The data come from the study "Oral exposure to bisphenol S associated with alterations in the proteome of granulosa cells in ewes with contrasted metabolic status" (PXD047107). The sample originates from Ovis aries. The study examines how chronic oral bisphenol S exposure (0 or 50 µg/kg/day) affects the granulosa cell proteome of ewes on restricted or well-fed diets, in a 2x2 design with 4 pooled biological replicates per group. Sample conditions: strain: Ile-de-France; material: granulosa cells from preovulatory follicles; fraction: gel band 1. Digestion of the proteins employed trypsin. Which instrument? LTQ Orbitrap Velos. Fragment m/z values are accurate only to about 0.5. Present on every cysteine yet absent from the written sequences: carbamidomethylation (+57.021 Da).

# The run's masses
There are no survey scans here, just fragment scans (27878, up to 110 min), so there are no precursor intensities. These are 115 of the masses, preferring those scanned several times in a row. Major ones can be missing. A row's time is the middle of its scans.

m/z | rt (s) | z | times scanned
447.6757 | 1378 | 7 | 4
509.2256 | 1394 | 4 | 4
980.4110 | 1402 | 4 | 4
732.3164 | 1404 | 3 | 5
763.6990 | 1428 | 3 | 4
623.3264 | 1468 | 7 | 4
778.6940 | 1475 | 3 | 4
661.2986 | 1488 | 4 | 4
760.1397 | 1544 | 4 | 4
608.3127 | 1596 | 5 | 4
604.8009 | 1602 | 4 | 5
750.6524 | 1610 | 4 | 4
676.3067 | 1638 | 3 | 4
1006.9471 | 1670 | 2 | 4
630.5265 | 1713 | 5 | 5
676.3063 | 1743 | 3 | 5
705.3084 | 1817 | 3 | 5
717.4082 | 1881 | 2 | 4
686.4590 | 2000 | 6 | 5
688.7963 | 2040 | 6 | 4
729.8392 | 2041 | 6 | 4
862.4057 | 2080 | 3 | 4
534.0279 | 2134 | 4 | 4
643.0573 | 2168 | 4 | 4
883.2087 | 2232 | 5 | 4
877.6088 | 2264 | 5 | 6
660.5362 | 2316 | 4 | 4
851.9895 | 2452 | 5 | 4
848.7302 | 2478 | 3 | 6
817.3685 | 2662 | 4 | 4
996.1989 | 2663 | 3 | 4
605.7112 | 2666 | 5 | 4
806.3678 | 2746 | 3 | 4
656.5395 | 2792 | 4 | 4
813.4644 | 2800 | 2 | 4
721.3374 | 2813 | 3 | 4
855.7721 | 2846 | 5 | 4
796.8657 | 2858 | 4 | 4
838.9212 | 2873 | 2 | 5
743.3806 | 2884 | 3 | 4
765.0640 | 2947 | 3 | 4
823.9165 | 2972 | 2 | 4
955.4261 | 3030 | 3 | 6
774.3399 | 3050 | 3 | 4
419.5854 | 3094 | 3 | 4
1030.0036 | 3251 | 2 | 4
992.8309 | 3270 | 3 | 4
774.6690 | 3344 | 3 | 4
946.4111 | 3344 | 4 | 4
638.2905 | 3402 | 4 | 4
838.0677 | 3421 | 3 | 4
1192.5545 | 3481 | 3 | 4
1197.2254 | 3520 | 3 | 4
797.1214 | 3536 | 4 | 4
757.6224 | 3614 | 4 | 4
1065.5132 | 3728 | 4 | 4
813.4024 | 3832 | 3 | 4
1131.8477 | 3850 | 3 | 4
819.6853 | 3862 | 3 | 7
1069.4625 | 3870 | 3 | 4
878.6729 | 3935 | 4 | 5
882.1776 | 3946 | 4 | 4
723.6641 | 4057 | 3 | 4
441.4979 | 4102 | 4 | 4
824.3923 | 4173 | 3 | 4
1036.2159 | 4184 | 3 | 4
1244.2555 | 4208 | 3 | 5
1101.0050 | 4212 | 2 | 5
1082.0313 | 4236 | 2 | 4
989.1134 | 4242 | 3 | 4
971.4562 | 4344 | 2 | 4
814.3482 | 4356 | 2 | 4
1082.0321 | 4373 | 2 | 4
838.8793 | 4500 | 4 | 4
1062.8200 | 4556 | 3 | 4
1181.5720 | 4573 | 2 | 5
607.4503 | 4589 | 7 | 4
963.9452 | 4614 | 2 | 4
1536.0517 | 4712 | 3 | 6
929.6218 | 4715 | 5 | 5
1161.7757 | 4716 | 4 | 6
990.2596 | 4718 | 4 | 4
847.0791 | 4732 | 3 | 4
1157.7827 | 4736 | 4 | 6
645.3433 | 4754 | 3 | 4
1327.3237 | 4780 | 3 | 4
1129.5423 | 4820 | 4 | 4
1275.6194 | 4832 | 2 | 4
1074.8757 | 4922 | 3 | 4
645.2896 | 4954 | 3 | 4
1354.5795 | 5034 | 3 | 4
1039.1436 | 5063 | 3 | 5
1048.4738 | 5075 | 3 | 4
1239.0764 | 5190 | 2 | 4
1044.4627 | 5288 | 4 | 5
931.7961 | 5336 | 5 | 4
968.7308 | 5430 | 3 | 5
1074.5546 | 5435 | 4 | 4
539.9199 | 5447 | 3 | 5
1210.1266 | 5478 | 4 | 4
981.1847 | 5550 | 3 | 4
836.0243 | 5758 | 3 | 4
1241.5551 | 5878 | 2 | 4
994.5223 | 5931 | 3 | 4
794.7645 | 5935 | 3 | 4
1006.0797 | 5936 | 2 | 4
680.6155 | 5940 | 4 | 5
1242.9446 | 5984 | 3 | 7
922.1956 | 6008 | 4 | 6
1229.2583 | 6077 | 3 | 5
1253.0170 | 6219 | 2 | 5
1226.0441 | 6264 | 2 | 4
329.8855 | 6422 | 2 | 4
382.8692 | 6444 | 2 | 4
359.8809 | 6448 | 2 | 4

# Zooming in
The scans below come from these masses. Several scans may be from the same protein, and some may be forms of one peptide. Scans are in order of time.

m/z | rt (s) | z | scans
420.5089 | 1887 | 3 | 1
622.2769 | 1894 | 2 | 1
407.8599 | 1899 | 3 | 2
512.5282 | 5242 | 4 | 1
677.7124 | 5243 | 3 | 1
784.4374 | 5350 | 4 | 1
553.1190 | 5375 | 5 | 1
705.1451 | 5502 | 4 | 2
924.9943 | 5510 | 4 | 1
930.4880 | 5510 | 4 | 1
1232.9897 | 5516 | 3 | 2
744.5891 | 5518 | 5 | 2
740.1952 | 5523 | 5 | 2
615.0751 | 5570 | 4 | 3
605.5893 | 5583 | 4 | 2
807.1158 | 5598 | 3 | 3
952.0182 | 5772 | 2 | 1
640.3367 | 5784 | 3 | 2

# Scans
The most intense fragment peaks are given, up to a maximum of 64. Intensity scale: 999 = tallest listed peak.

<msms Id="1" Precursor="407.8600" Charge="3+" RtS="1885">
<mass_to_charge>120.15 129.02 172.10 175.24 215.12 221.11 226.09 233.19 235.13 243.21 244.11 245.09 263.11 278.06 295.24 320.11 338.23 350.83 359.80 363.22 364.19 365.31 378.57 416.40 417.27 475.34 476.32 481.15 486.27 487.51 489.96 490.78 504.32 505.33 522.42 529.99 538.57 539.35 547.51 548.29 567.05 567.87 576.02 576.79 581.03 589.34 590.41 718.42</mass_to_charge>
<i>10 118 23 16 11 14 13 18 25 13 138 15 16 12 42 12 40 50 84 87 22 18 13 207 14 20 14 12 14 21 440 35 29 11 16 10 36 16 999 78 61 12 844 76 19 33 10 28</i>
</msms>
Proposed peptide: AGDFLENHYR (high)
Protein: Complement C3 (JEQ12_016412, A0A836AC75)
Fragment ions: b2+ (129.02), b3+ (244.11), y4++ (295.24), y2+ (338.23), y5-H2O++ (350.83), y5++ (359.80), a4+ (363.22), y6++ (416.40), y7++ (489.96), b5+ (504.32), b5+ isotope (505.33), y8++ (547.51), y9++ (576.02), y4+ (589.34), y4+ isotope (590.41), y5+ (718.42)

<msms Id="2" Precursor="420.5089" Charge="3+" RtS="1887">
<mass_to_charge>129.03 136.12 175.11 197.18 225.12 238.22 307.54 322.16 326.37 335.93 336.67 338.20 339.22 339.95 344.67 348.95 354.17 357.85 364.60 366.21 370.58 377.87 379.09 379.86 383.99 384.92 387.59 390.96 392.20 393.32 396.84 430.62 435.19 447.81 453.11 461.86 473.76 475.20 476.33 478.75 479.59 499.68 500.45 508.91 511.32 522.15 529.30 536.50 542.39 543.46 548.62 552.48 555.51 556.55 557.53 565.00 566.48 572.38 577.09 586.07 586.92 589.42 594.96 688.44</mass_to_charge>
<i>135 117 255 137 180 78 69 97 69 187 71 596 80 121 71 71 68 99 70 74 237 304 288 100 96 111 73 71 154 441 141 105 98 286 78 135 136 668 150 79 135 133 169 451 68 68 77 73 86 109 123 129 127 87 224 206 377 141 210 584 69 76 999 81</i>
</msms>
Relative to scan 1, the neutral mass is about 37.95 Da heavier. The peaks in common include scan 1's b2+, y2+ and y4+. Moved by the same mass, divided by the ion's charge: scan 1's y6++ to 435.19, y7++ to 508.91, y8++ to 566.48, y9++ to 594.96.
Proposed peptide: AGDFLENHYR and a calcium ion in place of two protons (+37.947 Da), position not fixed by the fragments (fairly high)
Protein: Complement C3 (JEQ12_016412, A0A836AC75)
Fragment ions: b2+ (129.03), immonium Y (136.12), y1+ (175.11), y3++ (238.22), y2+ (338.20), y8+++ (377.87), b7++ (393.32), y6++ (435.19), b8++ (461.86), y3+ (475.20), y3+ isotope (476.33), y7++ (508.91), b9++ (543.46), y8++ (566.48), y4+ (589.42), y9++ (594.96)

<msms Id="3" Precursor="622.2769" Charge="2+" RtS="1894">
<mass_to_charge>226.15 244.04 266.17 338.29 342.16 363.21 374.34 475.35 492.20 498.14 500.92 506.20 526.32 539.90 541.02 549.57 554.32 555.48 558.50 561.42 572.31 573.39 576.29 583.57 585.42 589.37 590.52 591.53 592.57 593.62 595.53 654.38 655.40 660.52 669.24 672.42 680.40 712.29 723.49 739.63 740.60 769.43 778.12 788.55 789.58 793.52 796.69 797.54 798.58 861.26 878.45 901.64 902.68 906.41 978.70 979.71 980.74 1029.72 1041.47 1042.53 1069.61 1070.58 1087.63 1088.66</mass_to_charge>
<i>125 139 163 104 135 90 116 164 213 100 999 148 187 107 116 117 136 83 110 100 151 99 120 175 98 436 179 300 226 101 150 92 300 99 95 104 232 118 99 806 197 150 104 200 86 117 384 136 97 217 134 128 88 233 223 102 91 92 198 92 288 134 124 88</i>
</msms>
Against scan 1, the neutral mass is about 21.98 Da heavier. Recurring here: scan 1's y2+ and y4+. Moved by the same mass, divided by the ion's charge: that scan's b3+ to 266.17, b5+ to 526.32, y8++ to 558.50.
Proposed peptide: AGDFLENHYR and a sodium ion in place of a proton (+21.982 Da), position not fixed by the fragments (fairly high)
Protein: Complement C3 (JEQ12_016412, A0A836AC75)
Fragment ions: b3+ (266.17), y2+ (338.29), y3+ (475.35), b5+ (526.32), y8++ (558.50), y4+ (589.37), y4+ isotope (590.52), b6+ (655.40), b7+ (769.43), b8+ (906.41), y7+ (978.70), y7+ isotope (979.71), b9+ (1069.61), b9+ isotope (1070.58)

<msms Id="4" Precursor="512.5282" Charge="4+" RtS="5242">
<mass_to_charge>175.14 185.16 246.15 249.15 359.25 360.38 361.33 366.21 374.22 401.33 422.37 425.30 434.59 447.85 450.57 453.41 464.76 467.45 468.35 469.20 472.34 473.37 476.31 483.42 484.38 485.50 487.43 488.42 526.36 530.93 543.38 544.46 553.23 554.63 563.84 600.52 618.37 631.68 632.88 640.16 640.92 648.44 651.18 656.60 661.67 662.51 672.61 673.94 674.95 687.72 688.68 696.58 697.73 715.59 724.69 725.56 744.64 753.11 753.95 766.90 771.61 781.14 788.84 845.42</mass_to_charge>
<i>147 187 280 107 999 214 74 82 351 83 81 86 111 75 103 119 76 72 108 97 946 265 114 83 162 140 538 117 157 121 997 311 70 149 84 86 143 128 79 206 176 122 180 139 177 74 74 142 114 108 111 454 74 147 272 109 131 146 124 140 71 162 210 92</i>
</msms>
Proposed peptide: no confident match

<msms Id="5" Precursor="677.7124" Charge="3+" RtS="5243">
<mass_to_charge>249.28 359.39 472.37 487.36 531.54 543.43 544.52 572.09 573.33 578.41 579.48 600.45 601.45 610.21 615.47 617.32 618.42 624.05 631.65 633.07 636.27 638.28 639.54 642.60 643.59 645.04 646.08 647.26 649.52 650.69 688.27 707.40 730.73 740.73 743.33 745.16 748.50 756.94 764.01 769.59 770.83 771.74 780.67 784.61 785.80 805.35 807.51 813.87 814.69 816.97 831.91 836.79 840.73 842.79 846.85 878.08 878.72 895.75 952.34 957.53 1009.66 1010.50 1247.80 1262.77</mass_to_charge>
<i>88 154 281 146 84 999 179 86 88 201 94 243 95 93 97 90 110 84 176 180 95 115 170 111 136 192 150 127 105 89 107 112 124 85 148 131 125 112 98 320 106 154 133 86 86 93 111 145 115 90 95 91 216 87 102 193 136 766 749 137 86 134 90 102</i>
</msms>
Proposed peptide: KLYNVEATSYALLALLAR plus a sodium ion in place of a proton (+21.982 Da), site not determined (fairly high)
Protein: Complement C3 (JEQ12_016412, A0A836AC75)
Fragment ions: y3+ (359.39), y4+ (472.37), y5+ (543.43), y5+ isotope (544.52), b5-H2O+ (600.45), b5-H2O+ isotope (601.45), b5+ (618.42), y6-NH3+ (639.54), y13++ (707.40), b13++ (745.16), y14++ (756.94), y7+ or b6+ (769.59), b14++ (780.67), y8+ (840.73), y16++ (895.75), y17++ (952.34), b11+ or y12+ (1262.77)

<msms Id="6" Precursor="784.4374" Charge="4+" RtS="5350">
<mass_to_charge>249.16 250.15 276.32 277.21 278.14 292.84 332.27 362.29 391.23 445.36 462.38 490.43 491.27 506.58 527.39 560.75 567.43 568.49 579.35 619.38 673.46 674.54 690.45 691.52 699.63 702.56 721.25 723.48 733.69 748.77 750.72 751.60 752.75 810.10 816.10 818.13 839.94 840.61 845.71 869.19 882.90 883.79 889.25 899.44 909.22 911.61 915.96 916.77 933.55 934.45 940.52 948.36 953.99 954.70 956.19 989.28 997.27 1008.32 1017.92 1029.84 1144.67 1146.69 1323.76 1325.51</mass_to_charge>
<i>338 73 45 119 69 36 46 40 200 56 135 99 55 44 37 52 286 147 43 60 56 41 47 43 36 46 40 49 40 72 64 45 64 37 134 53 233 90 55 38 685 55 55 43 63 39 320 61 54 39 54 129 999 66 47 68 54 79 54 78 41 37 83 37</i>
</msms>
Proposed peptide: LYNVEATSYALLALLARKDFDTVPPVVR (high)
Protein: Complement C3 (JEQ12_016412, A0A836AC75)
Fragment ions: a2+ (249.16), b2+ (277.21), b3+ (391.23), a4+ (462.38), b4+ (490.43), y5+ (567.43), b5+ (619.38), b6-NH3+ (673.46), b6+ (690.45), y22+++ (816.10), y23+++ (839.94), y24+++ or y8+ (882.90), y25+++ (915.96), y26+++ (953.99), y9+ (1029.84), y10+ (1144.67)

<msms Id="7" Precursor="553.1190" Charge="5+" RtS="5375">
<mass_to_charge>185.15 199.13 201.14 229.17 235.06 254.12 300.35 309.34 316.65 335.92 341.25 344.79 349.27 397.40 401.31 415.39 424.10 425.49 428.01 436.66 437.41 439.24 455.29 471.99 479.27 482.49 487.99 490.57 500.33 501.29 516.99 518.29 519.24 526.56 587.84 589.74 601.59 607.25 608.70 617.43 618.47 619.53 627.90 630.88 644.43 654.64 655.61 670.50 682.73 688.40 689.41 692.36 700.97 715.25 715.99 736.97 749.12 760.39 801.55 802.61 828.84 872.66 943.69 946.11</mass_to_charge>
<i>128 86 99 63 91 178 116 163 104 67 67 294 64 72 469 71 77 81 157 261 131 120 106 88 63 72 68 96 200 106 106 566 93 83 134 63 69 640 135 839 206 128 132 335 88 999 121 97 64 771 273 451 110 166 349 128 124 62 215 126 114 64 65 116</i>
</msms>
Proposed peptide: RPYTVAIAAYALALLGKLEDDRLTK (high)
Protein: Complement C3 (JEQ12_016412, A0A836AC75)
Fragment ions: b2+ (254.12), b5++ (309.34), b6++ (344.79), b7++ (401.31), b4-H2O+ or y4-NH3+ (500.33), b4+ (518.29), b4+ isotope (519.24), y10++ (587.84), y16+++ (607.25), b5+ (617.43), b5+ isotope (618.47), y17+++ (630.88), y11++ (644.43), y18+++ (654.64), b6+ (688.40), b6+ isotope (689.41), y19+++ (692.36), y12++ (700.97), y20+++ (715.99), y21+++ or b21+++ (749.12), b7+ (801.55), b7+ isotope (802.61), y15++ (828.84)

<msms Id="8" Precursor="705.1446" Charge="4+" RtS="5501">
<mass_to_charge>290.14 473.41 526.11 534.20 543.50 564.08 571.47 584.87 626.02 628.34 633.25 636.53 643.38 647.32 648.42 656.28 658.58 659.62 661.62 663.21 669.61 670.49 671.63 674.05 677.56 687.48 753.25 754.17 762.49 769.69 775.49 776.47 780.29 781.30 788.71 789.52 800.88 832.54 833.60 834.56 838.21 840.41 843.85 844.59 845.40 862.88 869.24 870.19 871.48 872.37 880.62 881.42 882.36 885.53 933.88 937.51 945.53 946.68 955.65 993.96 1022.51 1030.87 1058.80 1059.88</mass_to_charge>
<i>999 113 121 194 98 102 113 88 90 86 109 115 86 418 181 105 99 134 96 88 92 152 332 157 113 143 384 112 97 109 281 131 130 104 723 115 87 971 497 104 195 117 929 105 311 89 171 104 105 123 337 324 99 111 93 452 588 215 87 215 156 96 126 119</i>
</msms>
Proposed peptide: ELRRPYTVAIAAYALALLGKLEDDR (high)
Protein: Complement C3 (JEQ12_016412, A0A836AC75)
Fragment ions: y2+ (290.14), y8++ (473.41), y4+ (534.20), y5+ (647.32), y5+ isotope (648.42), b12++ (671.63), b13++ (753.25), y6+ (775.49), y6+ isotope (776.47), b14++ (788.71), y7+ (832.54), y7+ isotope (833.60), b23+++ (843.85), b15++ (845.40), b16++ (880.62), b17++ (937.51), y8+ (945.53), y8+ isotope (946.68)

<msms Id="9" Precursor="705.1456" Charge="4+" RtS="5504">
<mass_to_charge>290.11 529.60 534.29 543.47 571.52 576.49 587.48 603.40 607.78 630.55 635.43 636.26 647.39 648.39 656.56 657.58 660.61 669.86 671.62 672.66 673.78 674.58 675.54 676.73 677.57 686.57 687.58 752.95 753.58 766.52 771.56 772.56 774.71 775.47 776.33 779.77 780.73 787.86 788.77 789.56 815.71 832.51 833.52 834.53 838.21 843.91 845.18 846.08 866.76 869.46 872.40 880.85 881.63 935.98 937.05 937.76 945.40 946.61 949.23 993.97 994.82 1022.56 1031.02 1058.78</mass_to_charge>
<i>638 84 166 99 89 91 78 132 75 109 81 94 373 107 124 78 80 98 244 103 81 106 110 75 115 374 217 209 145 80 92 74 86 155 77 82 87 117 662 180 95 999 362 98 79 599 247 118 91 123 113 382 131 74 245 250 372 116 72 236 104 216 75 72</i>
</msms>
The same precursor as scan 8 and at about the same time. Recurring here: scan 8's b17++, b23+++, y2+, y4+, y5+, y6+, y7+ and y8+.
Proposed peptide: ELRRPYTVAIAAYALALLGKLEDDR (high)
Protein: Complement C3 (JEQ12_016412, A0A836AC75)
Fragment ions: y2+ (290.11), y4+ (534.29), b16+++ (587.48), b5-NH3+ (635.43), y5+ (647.39), y5+ isotope (648.39), b12++ (671.62), b13++ (752.95), y14++ (774.71), y6+ (775.47), y6+ isotope (776.33), b14++ (788.77), y7+ (832.51), y7+ isotope (833.52), b23+++ (843.91), b15++ (845.18), y16++ (866.76), b16++ (880.85), b17++ (937.05), y8+ (945.40), y9+ (1058.78)

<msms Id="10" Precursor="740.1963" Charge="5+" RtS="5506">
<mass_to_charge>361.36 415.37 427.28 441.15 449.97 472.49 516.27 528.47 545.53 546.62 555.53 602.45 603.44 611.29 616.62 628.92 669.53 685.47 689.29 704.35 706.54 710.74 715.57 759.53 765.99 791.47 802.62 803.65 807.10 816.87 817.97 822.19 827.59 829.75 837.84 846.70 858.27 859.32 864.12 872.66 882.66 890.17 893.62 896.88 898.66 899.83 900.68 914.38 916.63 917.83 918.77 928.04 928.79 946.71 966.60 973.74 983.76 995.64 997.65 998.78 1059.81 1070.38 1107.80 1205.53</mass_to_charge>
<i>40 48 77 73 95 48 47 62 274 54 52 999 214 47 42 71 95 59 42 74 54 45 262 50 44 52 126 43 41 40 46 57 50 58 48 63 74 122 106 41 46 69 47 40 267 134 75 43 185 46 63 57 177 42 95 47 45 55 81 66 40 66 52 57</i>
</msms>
Proposed peptide: EKDVSLTAFVLIALHEAKDICEAQVNSLGPSITK (fairly high)
Protein: Complement C3 (JEQ12_016412, A0A836AC75)
Fragment ions: y3+ (361.36), b4+ (472.49), y5+ (545.53), y5+ isotope (546.62), y6+ (602.45), y6+ isotope (603.44), y7+ (715.57), y8+ (802.62), y8+ isotope (803.65), y9-H2O+ (898.66), y9-H2O+ isotope (899.83), y9+ (916.63), y9+ isotope (917.83), b18++ (983.76), y10-H2O+ (997.65)

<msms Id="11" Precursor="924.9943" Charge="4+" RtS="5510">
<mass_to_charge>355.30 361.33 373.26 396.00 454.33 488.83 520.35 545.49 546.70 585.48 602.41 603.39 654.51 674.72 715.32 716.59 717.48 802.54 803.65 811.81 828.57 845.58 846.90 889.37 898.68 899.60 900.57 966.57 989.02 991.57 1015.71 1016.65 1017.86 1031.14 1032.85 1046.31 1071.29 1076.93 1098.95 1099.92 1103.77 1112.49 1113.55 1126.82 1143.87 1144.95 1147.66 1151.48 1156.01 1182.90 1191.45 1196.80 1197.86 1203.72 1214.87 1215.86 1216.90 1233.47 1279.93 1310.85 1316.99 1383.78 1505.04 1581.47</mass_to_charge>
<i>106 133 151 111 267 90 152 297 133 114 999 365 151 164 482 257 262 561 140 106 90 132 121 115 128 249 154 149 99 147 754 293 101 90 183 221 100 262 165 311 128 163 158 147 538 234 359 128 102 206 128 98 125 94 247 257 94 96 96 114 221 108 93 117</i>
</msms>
Same neutral mass as scan 10, in a different charge state and at about the same time. Recurring here: scan 10's y3+, y5+, y6+, y7+ and y8+.
Proposed peptide: EKDVSLTAFVLIALHEAKDICEAQVNSLGPSITK (fairly high)
Protein: Complement C3 (JEQ12_016412, A0A836AC75)
Fragment ions: b3-H2O+ (355.30), y3+ (361.33), b3+ (373.26), b4-H2O+ (454.33), y5+ (545.49), y6-NH3+ (585.48), y6+ (602.41), y6+ isotope (603.39), b6-H2O+ (654.51), y7+ (715.32), y8+ (802.54), y8+ isotope (803.65), y9-H2O+ (898.68), y9-NH3+ (899.60), y9-NH3+ isotope (900.57), b9+ (991.57), y10+ (1015.71), y10+ isotope (1016.65), y11-NH3+ (1126.82), y11+ (1143.87), y11+ isotope (1144.95), y32+++ (1147.66), y21++ (1156.01), y22++ (1191.45), y12-H2O+ (1196.80), y12-NH3+ (1197.86), b11+ (1203.72), y12+ (1214.87), b22-H2O++ (1233.47), b12+ (1316.99)

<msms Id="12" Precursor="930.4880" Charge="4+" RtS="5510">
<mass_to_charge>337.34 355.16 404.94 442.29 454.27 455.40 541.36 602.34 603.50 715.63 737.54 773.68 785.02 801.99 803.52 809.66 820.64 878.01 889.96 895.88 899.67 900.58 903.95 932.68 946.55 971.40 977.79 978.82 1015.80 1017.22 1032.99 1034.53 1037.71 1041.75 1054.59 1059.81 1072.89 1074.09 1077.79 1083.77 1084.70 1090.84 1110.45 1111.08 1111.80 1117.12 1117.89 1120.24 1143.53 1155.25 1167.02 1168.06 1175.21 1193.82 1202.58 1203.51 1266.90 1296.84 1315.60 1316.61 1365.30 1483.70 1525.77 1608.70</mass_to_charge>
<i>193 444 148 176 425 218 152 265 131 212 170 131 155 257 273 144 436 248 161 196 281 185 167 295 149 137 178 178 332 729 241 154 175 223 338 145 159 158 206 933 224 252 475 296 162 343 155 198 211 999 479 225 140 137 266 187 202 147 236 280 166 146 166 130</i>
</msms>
Proposed peptide: unknown

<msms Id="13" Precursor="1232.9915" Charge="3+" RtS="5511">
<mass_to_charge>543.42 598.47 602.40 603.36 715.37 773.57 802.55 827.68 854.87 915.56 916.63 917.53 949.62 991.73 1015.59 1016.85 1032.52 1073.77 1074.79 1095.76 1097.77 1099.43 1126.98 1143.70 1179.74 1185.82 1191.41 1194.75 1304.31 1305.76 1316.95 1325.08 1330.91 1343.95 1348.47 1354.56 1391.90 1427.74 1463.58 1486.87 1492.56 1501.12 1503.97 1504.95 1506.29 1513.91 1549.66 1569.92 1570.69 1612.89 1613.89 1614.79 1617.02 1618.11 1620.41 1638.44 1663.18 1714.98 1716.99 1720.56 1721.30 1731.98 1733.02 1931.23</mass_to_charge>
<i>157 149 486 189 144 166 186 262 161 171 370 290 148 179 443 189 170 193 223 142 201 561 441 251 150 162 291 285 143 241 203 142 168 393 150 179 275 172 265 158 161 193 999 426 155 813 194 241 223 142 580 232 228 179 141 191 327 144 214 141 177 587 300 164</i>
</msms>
Same neutral mass as scan 11, at another charge and at about the same time. The peaks in common include that scan's b9+, b12+, y6+, y7+, y8+, y10+, y11+ and y22++.
Proposed peptide: EKDVSLTAFVLIALHEAKDICEAQVNSLGPSITK (high)
Protein: Complement C3 (JEQ12_016412, A0A836AC75)
Fragment ions: y6+ (602.40), y6+ isotope (603.36), y7+ (715.37), b7+ (773.57), y8+ (802.55), y9+ (916.63), b9+ (991.73), y10+ (1015.59), b20++ (1097.77), y20++ (1099.43), y11+ (1143.70), b11-H2O+ (1185.82), y22++ (1191.41), y24++ (1304.31), b12+ (1316.95), y13+ (1343.95), y26++ (1427.74), y14-NH3+ (1486.87), b14+ (1501.12), y14+ (1503.97), y14+ isotope (1504.95), y29++ (1569.92), y15+ (1617.02), y15+ isotope (1618.11), y31++ (1663.18), y16-NH3+ (1714.98), y32++ (1720.56), y16+ (1731.98), y16+ isotope (1733.02), y18+ (1931.23)

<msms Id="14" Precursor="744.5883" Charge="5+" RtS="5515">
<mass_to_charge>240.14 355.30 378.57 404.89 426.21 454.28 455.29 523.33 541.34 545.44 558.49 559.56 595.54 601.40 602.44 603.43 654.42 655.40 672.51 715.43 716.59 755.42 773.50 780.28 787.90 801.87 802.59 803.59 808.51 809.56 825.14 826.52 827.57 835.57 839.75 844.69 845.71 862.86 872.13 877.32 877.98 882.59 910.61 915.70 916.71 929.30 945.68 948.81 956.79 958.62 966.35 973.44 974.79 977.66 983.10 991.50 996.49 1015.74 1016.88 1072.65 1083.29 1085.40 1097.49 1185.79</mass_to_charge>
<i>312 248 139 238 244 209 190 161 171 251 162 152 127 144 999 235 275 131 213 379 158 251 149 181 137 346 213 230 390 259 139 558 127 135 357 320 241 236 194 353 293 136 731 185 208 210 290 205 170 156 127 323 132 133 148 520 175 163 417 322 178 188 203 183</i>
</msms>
Relative to scan 13, this peptide measures about 21.95 Da heavier. Recurring here: scan 13's b7+, b9+, y6+, y7+, y8+, y9+ and y10+.
Proposed peptide: EKDVSLTAFVLIALHEAKDICEAQVNSLGPSITK + a sodium ion in place of a proton (+21.982 Da) (site open) (fairly high)
Protein: Complement C3 (JEQ12_016412, A0A836AC75)
Fragment ions: b2-H2O+ (240.14), b3-H2O+ (355.30), b4-H2O+ (454.28), b5-H2O+ (541.34), y5+ (545.44), y6+ (602.44), y6+ isotope (603.43), b6-H2O+ (654.42), b6-H2O+ isotope (655.40), b6+ (672.51), y7+ (715.43), y7+ isotope (716.59), b7-H2O+ (755.42), b7+ (773.50), y22+++ (801.87), y8+ (802.59), b8-H2O+ (826.52), b8-H2O+ isotope (827.57), y23+++ (839.75), b8+ (844.69), y24+++ (877.32), y25+++ or b17-H2O++ (910.61), y9+ (916.71), b26+++ or b9-H2O+ (973.44), b9+ (991.50), y10+ (1015.74), y28+++ (1016.88), b10-H2O+ (1072.65)

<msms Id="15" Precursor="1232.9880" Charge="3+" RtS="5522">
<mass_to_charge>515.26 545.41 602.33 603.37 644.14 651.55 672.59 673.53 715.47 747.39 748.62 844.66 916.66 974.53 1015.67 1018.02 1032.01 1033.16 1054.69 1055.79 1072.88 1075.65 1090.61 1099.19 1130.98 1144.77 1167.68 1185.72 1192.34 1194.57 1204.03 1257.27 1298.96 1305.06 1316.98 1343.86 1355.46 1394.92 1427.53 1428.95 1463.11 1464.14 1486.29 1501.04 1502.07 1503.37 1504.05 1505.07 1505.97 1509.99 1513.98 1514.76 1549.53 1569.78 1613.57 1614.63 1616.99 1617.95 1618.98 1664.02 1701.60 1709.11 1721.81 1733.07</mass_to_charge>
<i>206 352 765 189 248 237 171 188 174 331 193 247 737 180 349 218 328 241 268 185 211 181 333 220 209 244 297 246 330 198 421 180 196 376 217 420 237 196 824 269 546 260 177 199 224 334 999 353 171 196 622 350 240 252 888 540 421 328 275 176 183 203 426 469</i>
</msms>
Same neutral mass as scan 10, at another charge and at about the same time. Shared peaks include scan 10's y5+, y6+, y7+ and y9+.
Proposed peptide: EKDVSLTAFVLIALHEAKDICEAQVNSLGPSITK (high)
Protein: Complement C3 (JEQ12_016412, A0A836AC75)
Fragment ions: y5+ (545.41), y6+ (602.33), y6+ isotope (603.37), b6+ or y13++ (672.59), y7+ (715.47), b8+ (844.66), y9+ (916.66), b9-NH3+ or b18-H2O++ (974.53), y10+ (1015.67), b10+ (1090.61), y20++ (1099.19), b11-H2O+ (1185.72), b12-H2O+ (1298.96), b12+ (1316.98), y13+ (1343.86), y26++ (1427.53), y27++ (1463.11), b14+ (1501.04), b14+ isotope (1502.07), y14+ (1504.05), y14+ isotope (1505.07), y29++ (1569.78), y30++ (1613.57), y15+ (1616.99), y15+ isotope (1617.95)

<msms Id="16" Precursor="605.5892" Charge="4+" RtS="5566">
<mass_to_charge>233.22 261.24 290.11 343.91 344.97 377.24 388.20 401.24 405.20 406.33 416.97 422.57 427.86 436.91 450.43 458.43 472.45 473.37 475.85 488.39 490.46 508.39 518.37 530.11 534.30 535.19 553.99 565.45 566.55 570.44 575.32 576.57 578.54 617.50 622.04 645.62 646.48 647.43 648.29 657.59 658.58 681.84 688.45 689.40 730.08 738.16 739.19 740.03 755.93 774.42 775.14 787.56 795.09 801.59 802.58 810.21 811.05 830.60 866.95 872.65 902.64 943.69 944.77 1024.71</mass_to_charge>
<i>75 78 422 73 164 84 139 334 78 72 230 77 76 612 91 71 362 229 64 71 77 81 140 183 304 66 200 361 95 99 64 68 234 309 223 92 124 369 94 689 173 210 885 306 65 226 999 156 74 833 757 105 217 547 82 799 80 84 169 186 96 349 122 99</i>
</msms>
Against scan 7, the neutral mass is about 342.23 Da lighter. Recurring here: that scan's b4+, b5+, b6+, b6++, b7+ and b7++. Moved by the same mass, divided by the ion's charge: scan 7's y10++ to 416.97 (y7++ here), y12++ to 530.11 (y9++ here), y15++ to 657.59 (y12++ here).
Proposed peptide: RPYTVAIAAYALALLGKLEDDR (high)
Protein: Complement C3 (JEQ12_016412, A0A836AC75)
Fragment ions: y2+ (290.11), b6++ (344.97), y3-NH3+ or y6++ (388.20), b7++ (401.24), y3+ (405.20), y7++ (416.97), b8++ (436.91), b9++ (472.45), b4+ (518.37), y9++ (530.11), y4+ (534.30), y4+ isotope (535.19), b10++ (553.99), y10++ (565.45), b5+ (617.50), y11++ (622.04), y5+ (647.43), y5+ isotope (648.29), y12++ (657.59), b13++ (681.84), b6+ (688.45), b6+ isotope (689.40), b14++ (738.16), y13++ (739.19), y14++ (774.42), b7+ (801.59), b7+ isotope (802.58), y15++ (810.21), y16++ (866.95), b8+ (872.65), b9+ or b18++ (943.69)

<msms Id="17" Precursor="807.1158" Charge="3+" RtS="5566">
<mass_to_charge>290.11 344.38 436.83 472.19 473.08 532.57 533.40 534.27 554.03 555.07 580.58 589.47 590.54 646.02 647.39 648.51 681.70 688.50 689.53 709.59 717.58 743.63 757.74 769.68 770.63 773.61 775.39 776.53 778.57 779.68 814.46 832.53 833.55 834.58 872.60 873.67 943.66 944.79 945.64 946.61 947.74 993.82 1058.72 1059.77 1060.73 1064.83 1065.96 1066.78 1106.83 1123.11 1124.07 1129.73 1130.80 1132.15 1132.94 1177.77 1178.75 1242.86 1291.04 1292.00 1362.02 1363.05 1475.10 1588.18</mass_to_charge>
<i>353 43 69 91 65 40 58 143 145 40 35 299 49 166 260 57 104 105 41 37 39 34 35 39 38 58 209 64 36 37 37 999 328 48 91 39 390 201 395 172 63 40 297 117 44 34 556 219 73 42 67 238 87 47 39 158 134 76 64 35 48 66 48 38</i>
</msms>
Same neutral mass as scan 16, at another charge and at about the same time. Shared peaks include that scan's b8+, b8++, b9++, b10++, b13++, y2+, y4+ and y5+.
Proposed peptide: RPYTVAIAAYALALLGKLEDDR (high)
Protein: Complement C3 (JEQ12_016412, A0A836AC75)
Fragment ions: y2+ (290.11), b8++ (436.83), b9++ (472.19), y4+ (534.27), b10++ (554.03), b11-H2O++ (580.58), b11++ or a5+ (589.47), b12++ (646.02), y5+ (647.39), b13++ (681.70), b6+ (688.50), b6+ isotope (689.53), a7+ (773.61), y6+ (775.39), y6+ isotope (776.53), y7-H2O+ (814.46), y7+ (832.53), y7+ isotope (833.55), b8+ (872.60), b8+ isotope (873.67), b9+ or b18++ (943.66), y8+ (945.64), y8+ isotope (946.61), y9+ (1058.72), y9+ isotope (1059.77), b20++ (1065.96), b10+ (1106.83), y10+ (1129.73), y10+ isotope (1130.80), y21++ (1132.15), b11+ (1177.77), b11+ isotope (1178.75), y11+ (1242.86), b15+ (1588.18)

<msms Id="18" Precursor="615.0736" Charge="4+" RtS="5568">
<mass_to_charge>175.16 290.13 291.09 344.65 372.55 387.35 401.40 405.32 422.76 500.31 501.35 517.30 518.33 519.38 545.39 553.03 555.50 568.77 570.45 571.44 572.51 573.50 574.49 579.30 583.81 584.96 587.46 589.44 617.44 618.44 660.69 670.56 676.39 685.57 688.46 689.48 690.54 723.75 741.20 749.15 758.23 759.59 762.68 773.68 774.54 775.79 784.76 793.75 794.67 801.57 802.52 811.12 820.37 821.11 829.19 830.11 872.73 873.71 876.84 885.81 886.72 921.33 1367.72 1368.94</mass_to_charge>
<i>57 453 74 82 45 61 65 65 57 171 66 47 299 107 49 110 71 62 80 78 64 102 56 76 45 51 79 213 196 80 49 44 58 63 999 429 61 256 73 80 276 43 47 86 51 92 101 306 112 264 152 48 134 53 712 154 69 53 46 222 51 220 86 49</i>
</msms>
Relative to scan 16, the neutral mass is about 37.94 Da heavier. Recurring here: that scan's b4+, b5+, b6+, b6++, b7+, b7++ and y2+. Shifted by that mass, divided by the ion's charge: scan 16's y12++ to 676.39, y13++ to 758.23, y14++ to 793.75, y15++ to 829.19, y16++ to 885.81.
Proposed peptide: RPYTVAIAAYALALLGKLEDDR and a calcium ion in place of two protons (+37.947 Da), position not fixed by the fragments (fairly high)
Protein: Complement C3 (JEQ12_016412, A0A836AC75)
Fragment ions: y1+ (175.16), y2+ (290.13), b6++ (344.65), b7++ (401.40), b4-H2O+ (500.31), b4+ (518.33), b4+ isotope (519.38), y15+++ (553.03), b11++ or a5+ (589.44), b5+ (617.44), b5+ isotope (618.44), y12++ (676.39), b6+ (688.46), b6+ isotope (689.48), b20+++ (723.75), y13-H2O++ (749.15), y13++ (758.23), y14++ (793.75), b7+ (801.57), b7+ isotope (802.52), y15++ (829.19), y16++ (885.81), y17++ (921.33)

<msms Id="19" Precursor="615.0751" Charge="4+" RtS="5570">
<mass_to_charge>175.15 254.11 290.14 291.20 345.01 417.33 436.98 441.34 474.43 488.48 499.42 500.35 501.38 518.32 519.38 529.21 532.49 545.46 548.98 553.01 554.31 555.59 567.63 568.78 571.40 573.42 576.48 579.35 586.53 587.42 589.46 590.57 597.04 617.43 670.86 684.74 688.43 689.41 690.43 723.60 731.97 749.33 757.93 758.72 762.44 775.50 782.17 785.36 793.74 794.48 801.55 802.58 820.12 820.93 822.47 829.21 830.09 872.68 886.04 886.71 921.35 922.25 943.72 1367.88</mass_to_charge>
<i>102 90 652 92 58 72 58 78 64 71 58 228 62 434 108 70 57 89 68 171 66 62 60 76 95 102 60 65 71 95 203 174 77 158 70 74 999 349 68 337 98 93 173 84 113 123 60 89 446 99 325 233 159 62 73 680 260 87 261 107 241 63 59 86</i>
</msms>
The same precursor as scan 18 and at about the same time. A modification may sit on another residue here, which would move the fragments between the two sites. Shared peaks include scan 18's b20+++, y1+, y2+, y13++, y14++, y15++, y15+++ and y17++.
Proposed peptide: RPYTVAIAAYALALLGKLEDDR and a calcium ion in place of two protons (+37.947 Da), position not fixed by the fragments (fairly high)
Protein: Complement C3 (JEQ12_016412, A0A836AC75)
Fragment ions: y1+ (175.15), b2+ (254.11), y2+ (290.14), b3+ (417.33), b8++ (436.98), b4-H2O+ (500.35), b4+ (518.32), b4+ isotope (519.38), y9++ (548.98), y15+++ (553.01), b11++ (589.46), b5+ (617.43), b6+ (688.43), b6+ isotope (689.41), b20+++ (723.60), y13++ (757.93), y14++ (793.74), b15++ (794.48), b7+ (801.55), y15-H2O++ (820.12), y15++ (829.21), b8+ (872.68), y17++ (921.35)

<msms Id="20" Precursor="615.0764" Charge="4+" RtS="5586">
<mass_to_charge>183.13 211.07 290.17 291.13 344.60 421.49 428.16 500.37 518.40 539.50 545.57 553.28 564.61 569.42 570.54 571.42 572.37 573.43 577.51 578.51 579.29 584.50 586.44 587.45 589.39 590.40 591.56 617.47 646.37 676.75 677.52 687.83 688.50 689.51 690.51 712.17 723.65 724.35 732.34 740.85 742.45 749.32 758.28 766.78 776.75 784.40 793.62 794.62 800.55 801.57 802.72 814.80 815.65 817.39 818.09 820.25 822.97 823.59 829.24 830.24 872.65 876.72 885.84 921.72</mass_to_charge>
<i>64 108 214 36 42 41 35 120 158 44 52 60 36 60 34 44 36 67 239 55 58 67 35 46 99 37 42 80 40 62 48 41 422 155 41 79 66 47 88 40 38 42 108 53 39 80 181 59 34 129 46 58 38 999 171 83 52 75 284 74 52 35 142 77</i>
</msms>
The same precursor as scan 19 and at about the same time. Recurring here: that scan's b6+, b7+, b8+, b11++, y2+, y13++, y14++ and y15++.
Proposed peptide: RPYTVAIAAYALALLGKLEDDR + a calcium ion in place of two protons (+37.947 Da) (site open) (fairly high)
Protein: Complement C3 (JEQ12_016412, A0A836AC75)
Fragment ions: y2+ (290.17), b4-H2O+ (500.37), b4+ (518.40), b11++ (589.39), b5+ (617.47), b6+ (688.50), b6+ isotope (689.51), y13++ (758.28), y14++ (793.62), b7+ (801.57), b7+ isotope (802.72), y15-H2O++ (820.25), y15++ (829.24), b8+ (872.65), y16++ (885.84)

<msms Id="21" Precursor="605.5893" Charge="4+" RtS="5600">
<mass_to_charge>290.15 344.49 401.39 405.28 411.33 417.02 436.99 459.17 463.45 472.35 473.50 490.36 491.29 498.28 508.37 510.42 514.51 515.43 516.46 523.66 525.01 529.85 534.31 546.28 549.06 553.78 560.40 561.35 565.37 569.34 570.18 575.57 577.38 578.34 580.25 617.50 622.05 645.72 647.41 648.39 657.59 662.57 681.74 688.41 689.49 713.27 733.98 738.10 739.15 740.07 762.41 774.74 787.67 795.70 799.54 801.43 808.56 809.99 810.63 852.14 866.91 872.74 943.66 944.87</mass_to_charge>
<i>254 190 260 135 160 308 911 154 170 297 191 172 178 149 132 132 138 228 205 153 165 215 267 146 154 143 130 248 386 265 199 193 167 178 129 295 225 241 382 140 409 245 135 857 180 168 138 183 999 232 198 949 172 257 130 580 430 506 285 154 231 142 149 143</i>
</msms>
The same precursor as scan 16. The peaks in common include that scan's y4+, y5+, y10++, y11++, y12++, y13++, y14++ and y15++.
Proposed peptide: RPYTVAIAAYALALLGKLEDDR (high)
Protein: Complement C3 (JEQ12_016412, A0A836AC75)
Fragment ions: y2+ (290.15), b7++ (401.39), y3+ (405.28), y7++ or b3+ (417.02), b8++ (436.99), b9++ (472.35), y4+ (534.31), y10++ (565.37), b5+ (617.50), y11++ (622.05), y5+ (647.41), y5+ isotope (648.39), y12++ (657.59), b13++ (681.74), b6+ (688.41), b6+ isotope (689.49), b14++ (738.10), y13++ (739.15), y14++ (774.74), b7+ (801.43), y15++ (809.99), b9+ or b18++ (943.66)

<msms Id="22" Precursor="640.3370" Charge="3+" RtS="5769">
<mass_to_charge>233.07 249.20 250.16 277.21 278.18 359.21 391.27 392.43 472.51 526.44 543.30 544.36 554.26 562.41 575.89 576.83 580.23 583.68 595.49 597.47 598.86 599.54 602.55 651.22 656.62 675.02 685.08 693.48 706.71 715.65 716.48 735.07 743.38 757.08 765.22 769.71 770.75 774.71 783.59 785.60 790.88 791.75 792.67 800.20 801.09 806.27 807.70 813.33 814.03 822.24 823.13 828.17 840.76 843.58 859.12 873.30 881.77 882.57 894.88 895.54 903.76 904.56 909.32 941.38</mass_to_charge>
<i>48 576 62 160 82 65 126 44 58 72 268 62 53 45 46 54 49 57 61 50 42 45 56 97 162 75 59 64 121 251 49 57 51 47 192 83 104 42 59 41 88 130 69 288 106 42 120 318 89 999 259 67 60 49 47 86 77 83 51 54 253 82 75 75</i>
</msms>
Proposed peptide: unidentified

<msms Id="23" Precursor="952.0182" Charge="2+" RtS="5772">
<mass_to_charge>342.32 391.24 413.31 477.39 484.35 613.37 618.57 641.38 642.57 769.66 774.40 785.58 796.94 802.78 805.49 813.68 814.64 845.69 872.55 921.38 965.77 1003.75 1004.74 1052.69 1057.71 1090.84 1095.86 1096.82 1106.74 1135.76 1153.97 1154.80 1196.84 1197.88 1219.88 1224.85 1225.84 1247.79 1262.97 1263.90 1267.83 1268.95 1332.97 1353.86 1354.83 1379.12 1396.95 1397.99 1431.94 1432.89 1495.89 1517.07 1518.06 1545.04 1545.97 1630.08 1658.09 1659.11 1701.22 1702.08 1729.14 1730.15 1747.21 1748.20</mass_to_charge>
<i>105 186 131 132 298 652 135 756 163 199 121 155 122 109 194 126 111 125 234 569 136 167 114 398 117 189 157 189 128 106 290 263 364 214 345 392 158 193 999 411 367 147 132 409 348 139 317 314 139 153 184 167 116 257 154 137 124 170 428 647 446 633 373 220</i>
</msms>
Proposed peptide: LYNVEATSYALLALLAR with a sodium ion in place of a proton (+21.982 Da); the site is not settled (fairly high)
Protein: Complement C3 (JEQ12_016412, A0A836AC75)
Fragment ions: y3-NH3+ (342.32), b3+ (391.24), b5+ (641.38), b5+ isotope (642.57), y7+ (769.66), a7+ (785.58), b7+ (813.68), a8+ (872.55), y9+ (1003.75), y9+ isotope (1004.74), y10+ (1090.84), b11+ (1247.79), y12+ (1262.97), y12+ isotope (1263.90), b13+ (1431.94), b13+ isotope (1432.89), y14-NH3+ (1495.89), b14+ (1545.04), b14+ isotope (1545.97), a15+ (1630.08), b15+ (1658.09), b16+ (1729.14)

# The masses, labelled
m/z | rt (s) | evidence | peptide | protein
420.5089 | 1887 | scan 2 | AGDFLENHYR and a calcium ion in place of two protons (+37.947 Da), position not fixed by the fragments | Complement C3 (A0A836AC75)
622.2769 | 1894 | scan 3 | AGDFLENHYR with a sodium ion in place of a proton (+21.982 Da) (unlocalised) | Complement C3 (A0A836AC75)
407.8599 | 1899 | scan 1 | AGDFLENHYR | Complement C3 (A0A836AC75)
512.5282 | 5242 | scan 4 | not assigned | -
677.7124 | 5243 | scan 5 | KLYNVEATSYALLALLAR with a sodium ion in place of a proton (+21.982 Da) (unlocalised) | Complement C3 (A0A836AC75)
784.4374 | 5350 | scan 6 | LYNVEATSYALLALLARKDFDTVPPVVR | Complement C3 (A0A836AC75)
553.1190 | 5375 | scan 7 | RPYTVAIAAYALALLGKLEDDRLTK | Complement C3 (A0A836AC75)
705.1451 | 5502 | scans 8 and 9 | ELRRPYTVAIAAYALALLGKLEDDR | Complement C3 (A0A836AC75)
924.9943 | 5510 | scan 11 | EKDVSLTAFVLIALHEAKDICEAQVNSLGPSITK | Complement C3 (A0A836AC75)
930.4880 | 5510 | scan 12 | not assigned | -
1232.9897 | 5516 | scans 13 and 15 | EKDVSLTAFVLIALHEAKDICEAQVNSLGPSITK | Complement C3 (A0A836AC75)
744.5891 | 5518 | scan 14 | EKDVSLTAFVLIALHEAKDICEAQVNSLGPSITK, carrying a sodium ion in place of a proton (+21.982 Da) at an undetermined site | Complement C3 (A0A836AC75)
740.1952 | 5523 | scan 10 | EKDVSLTAFVLIALHEAKDICEAQVNSLGPSITK | Complement C3 (A0A836AC75)
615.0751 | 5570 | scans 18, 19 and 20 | RPYTVAIAAYALALLGKLEDDR with a calcium ion in place of two protons (+37.947 Da); the site is not settled | Complement C3 (A0A836AC75)
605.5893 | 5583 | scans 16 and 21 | RPYTVAIAAYALALLGKLEDDR | Complement C3 (A0A836AC75)
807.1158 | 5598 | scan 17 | RPYTVAIAAYALALLGKLEDDR | Complement C3 (A0A836AC75)
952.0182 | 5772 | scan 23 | LYNVEATSYALLALLAR, carrying a sodium ion in place of a proton (+21.982 Da) at an undetermined site | Complement C3 (A0A836AC75)
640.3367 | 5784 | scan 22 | not assigned | -

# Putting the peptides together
- Scans 1, 2, 3, 5, 6, 7, 8, 9, 10, 11, 13, 14, 15, 16, 17, 18, 19, 20, 21 and 23: 8 peptides of Complement C3 (JEQ12_016412, A0A836AC75). These scans cover residues 1112-1183 and 1200-1228 of its 1769 residues.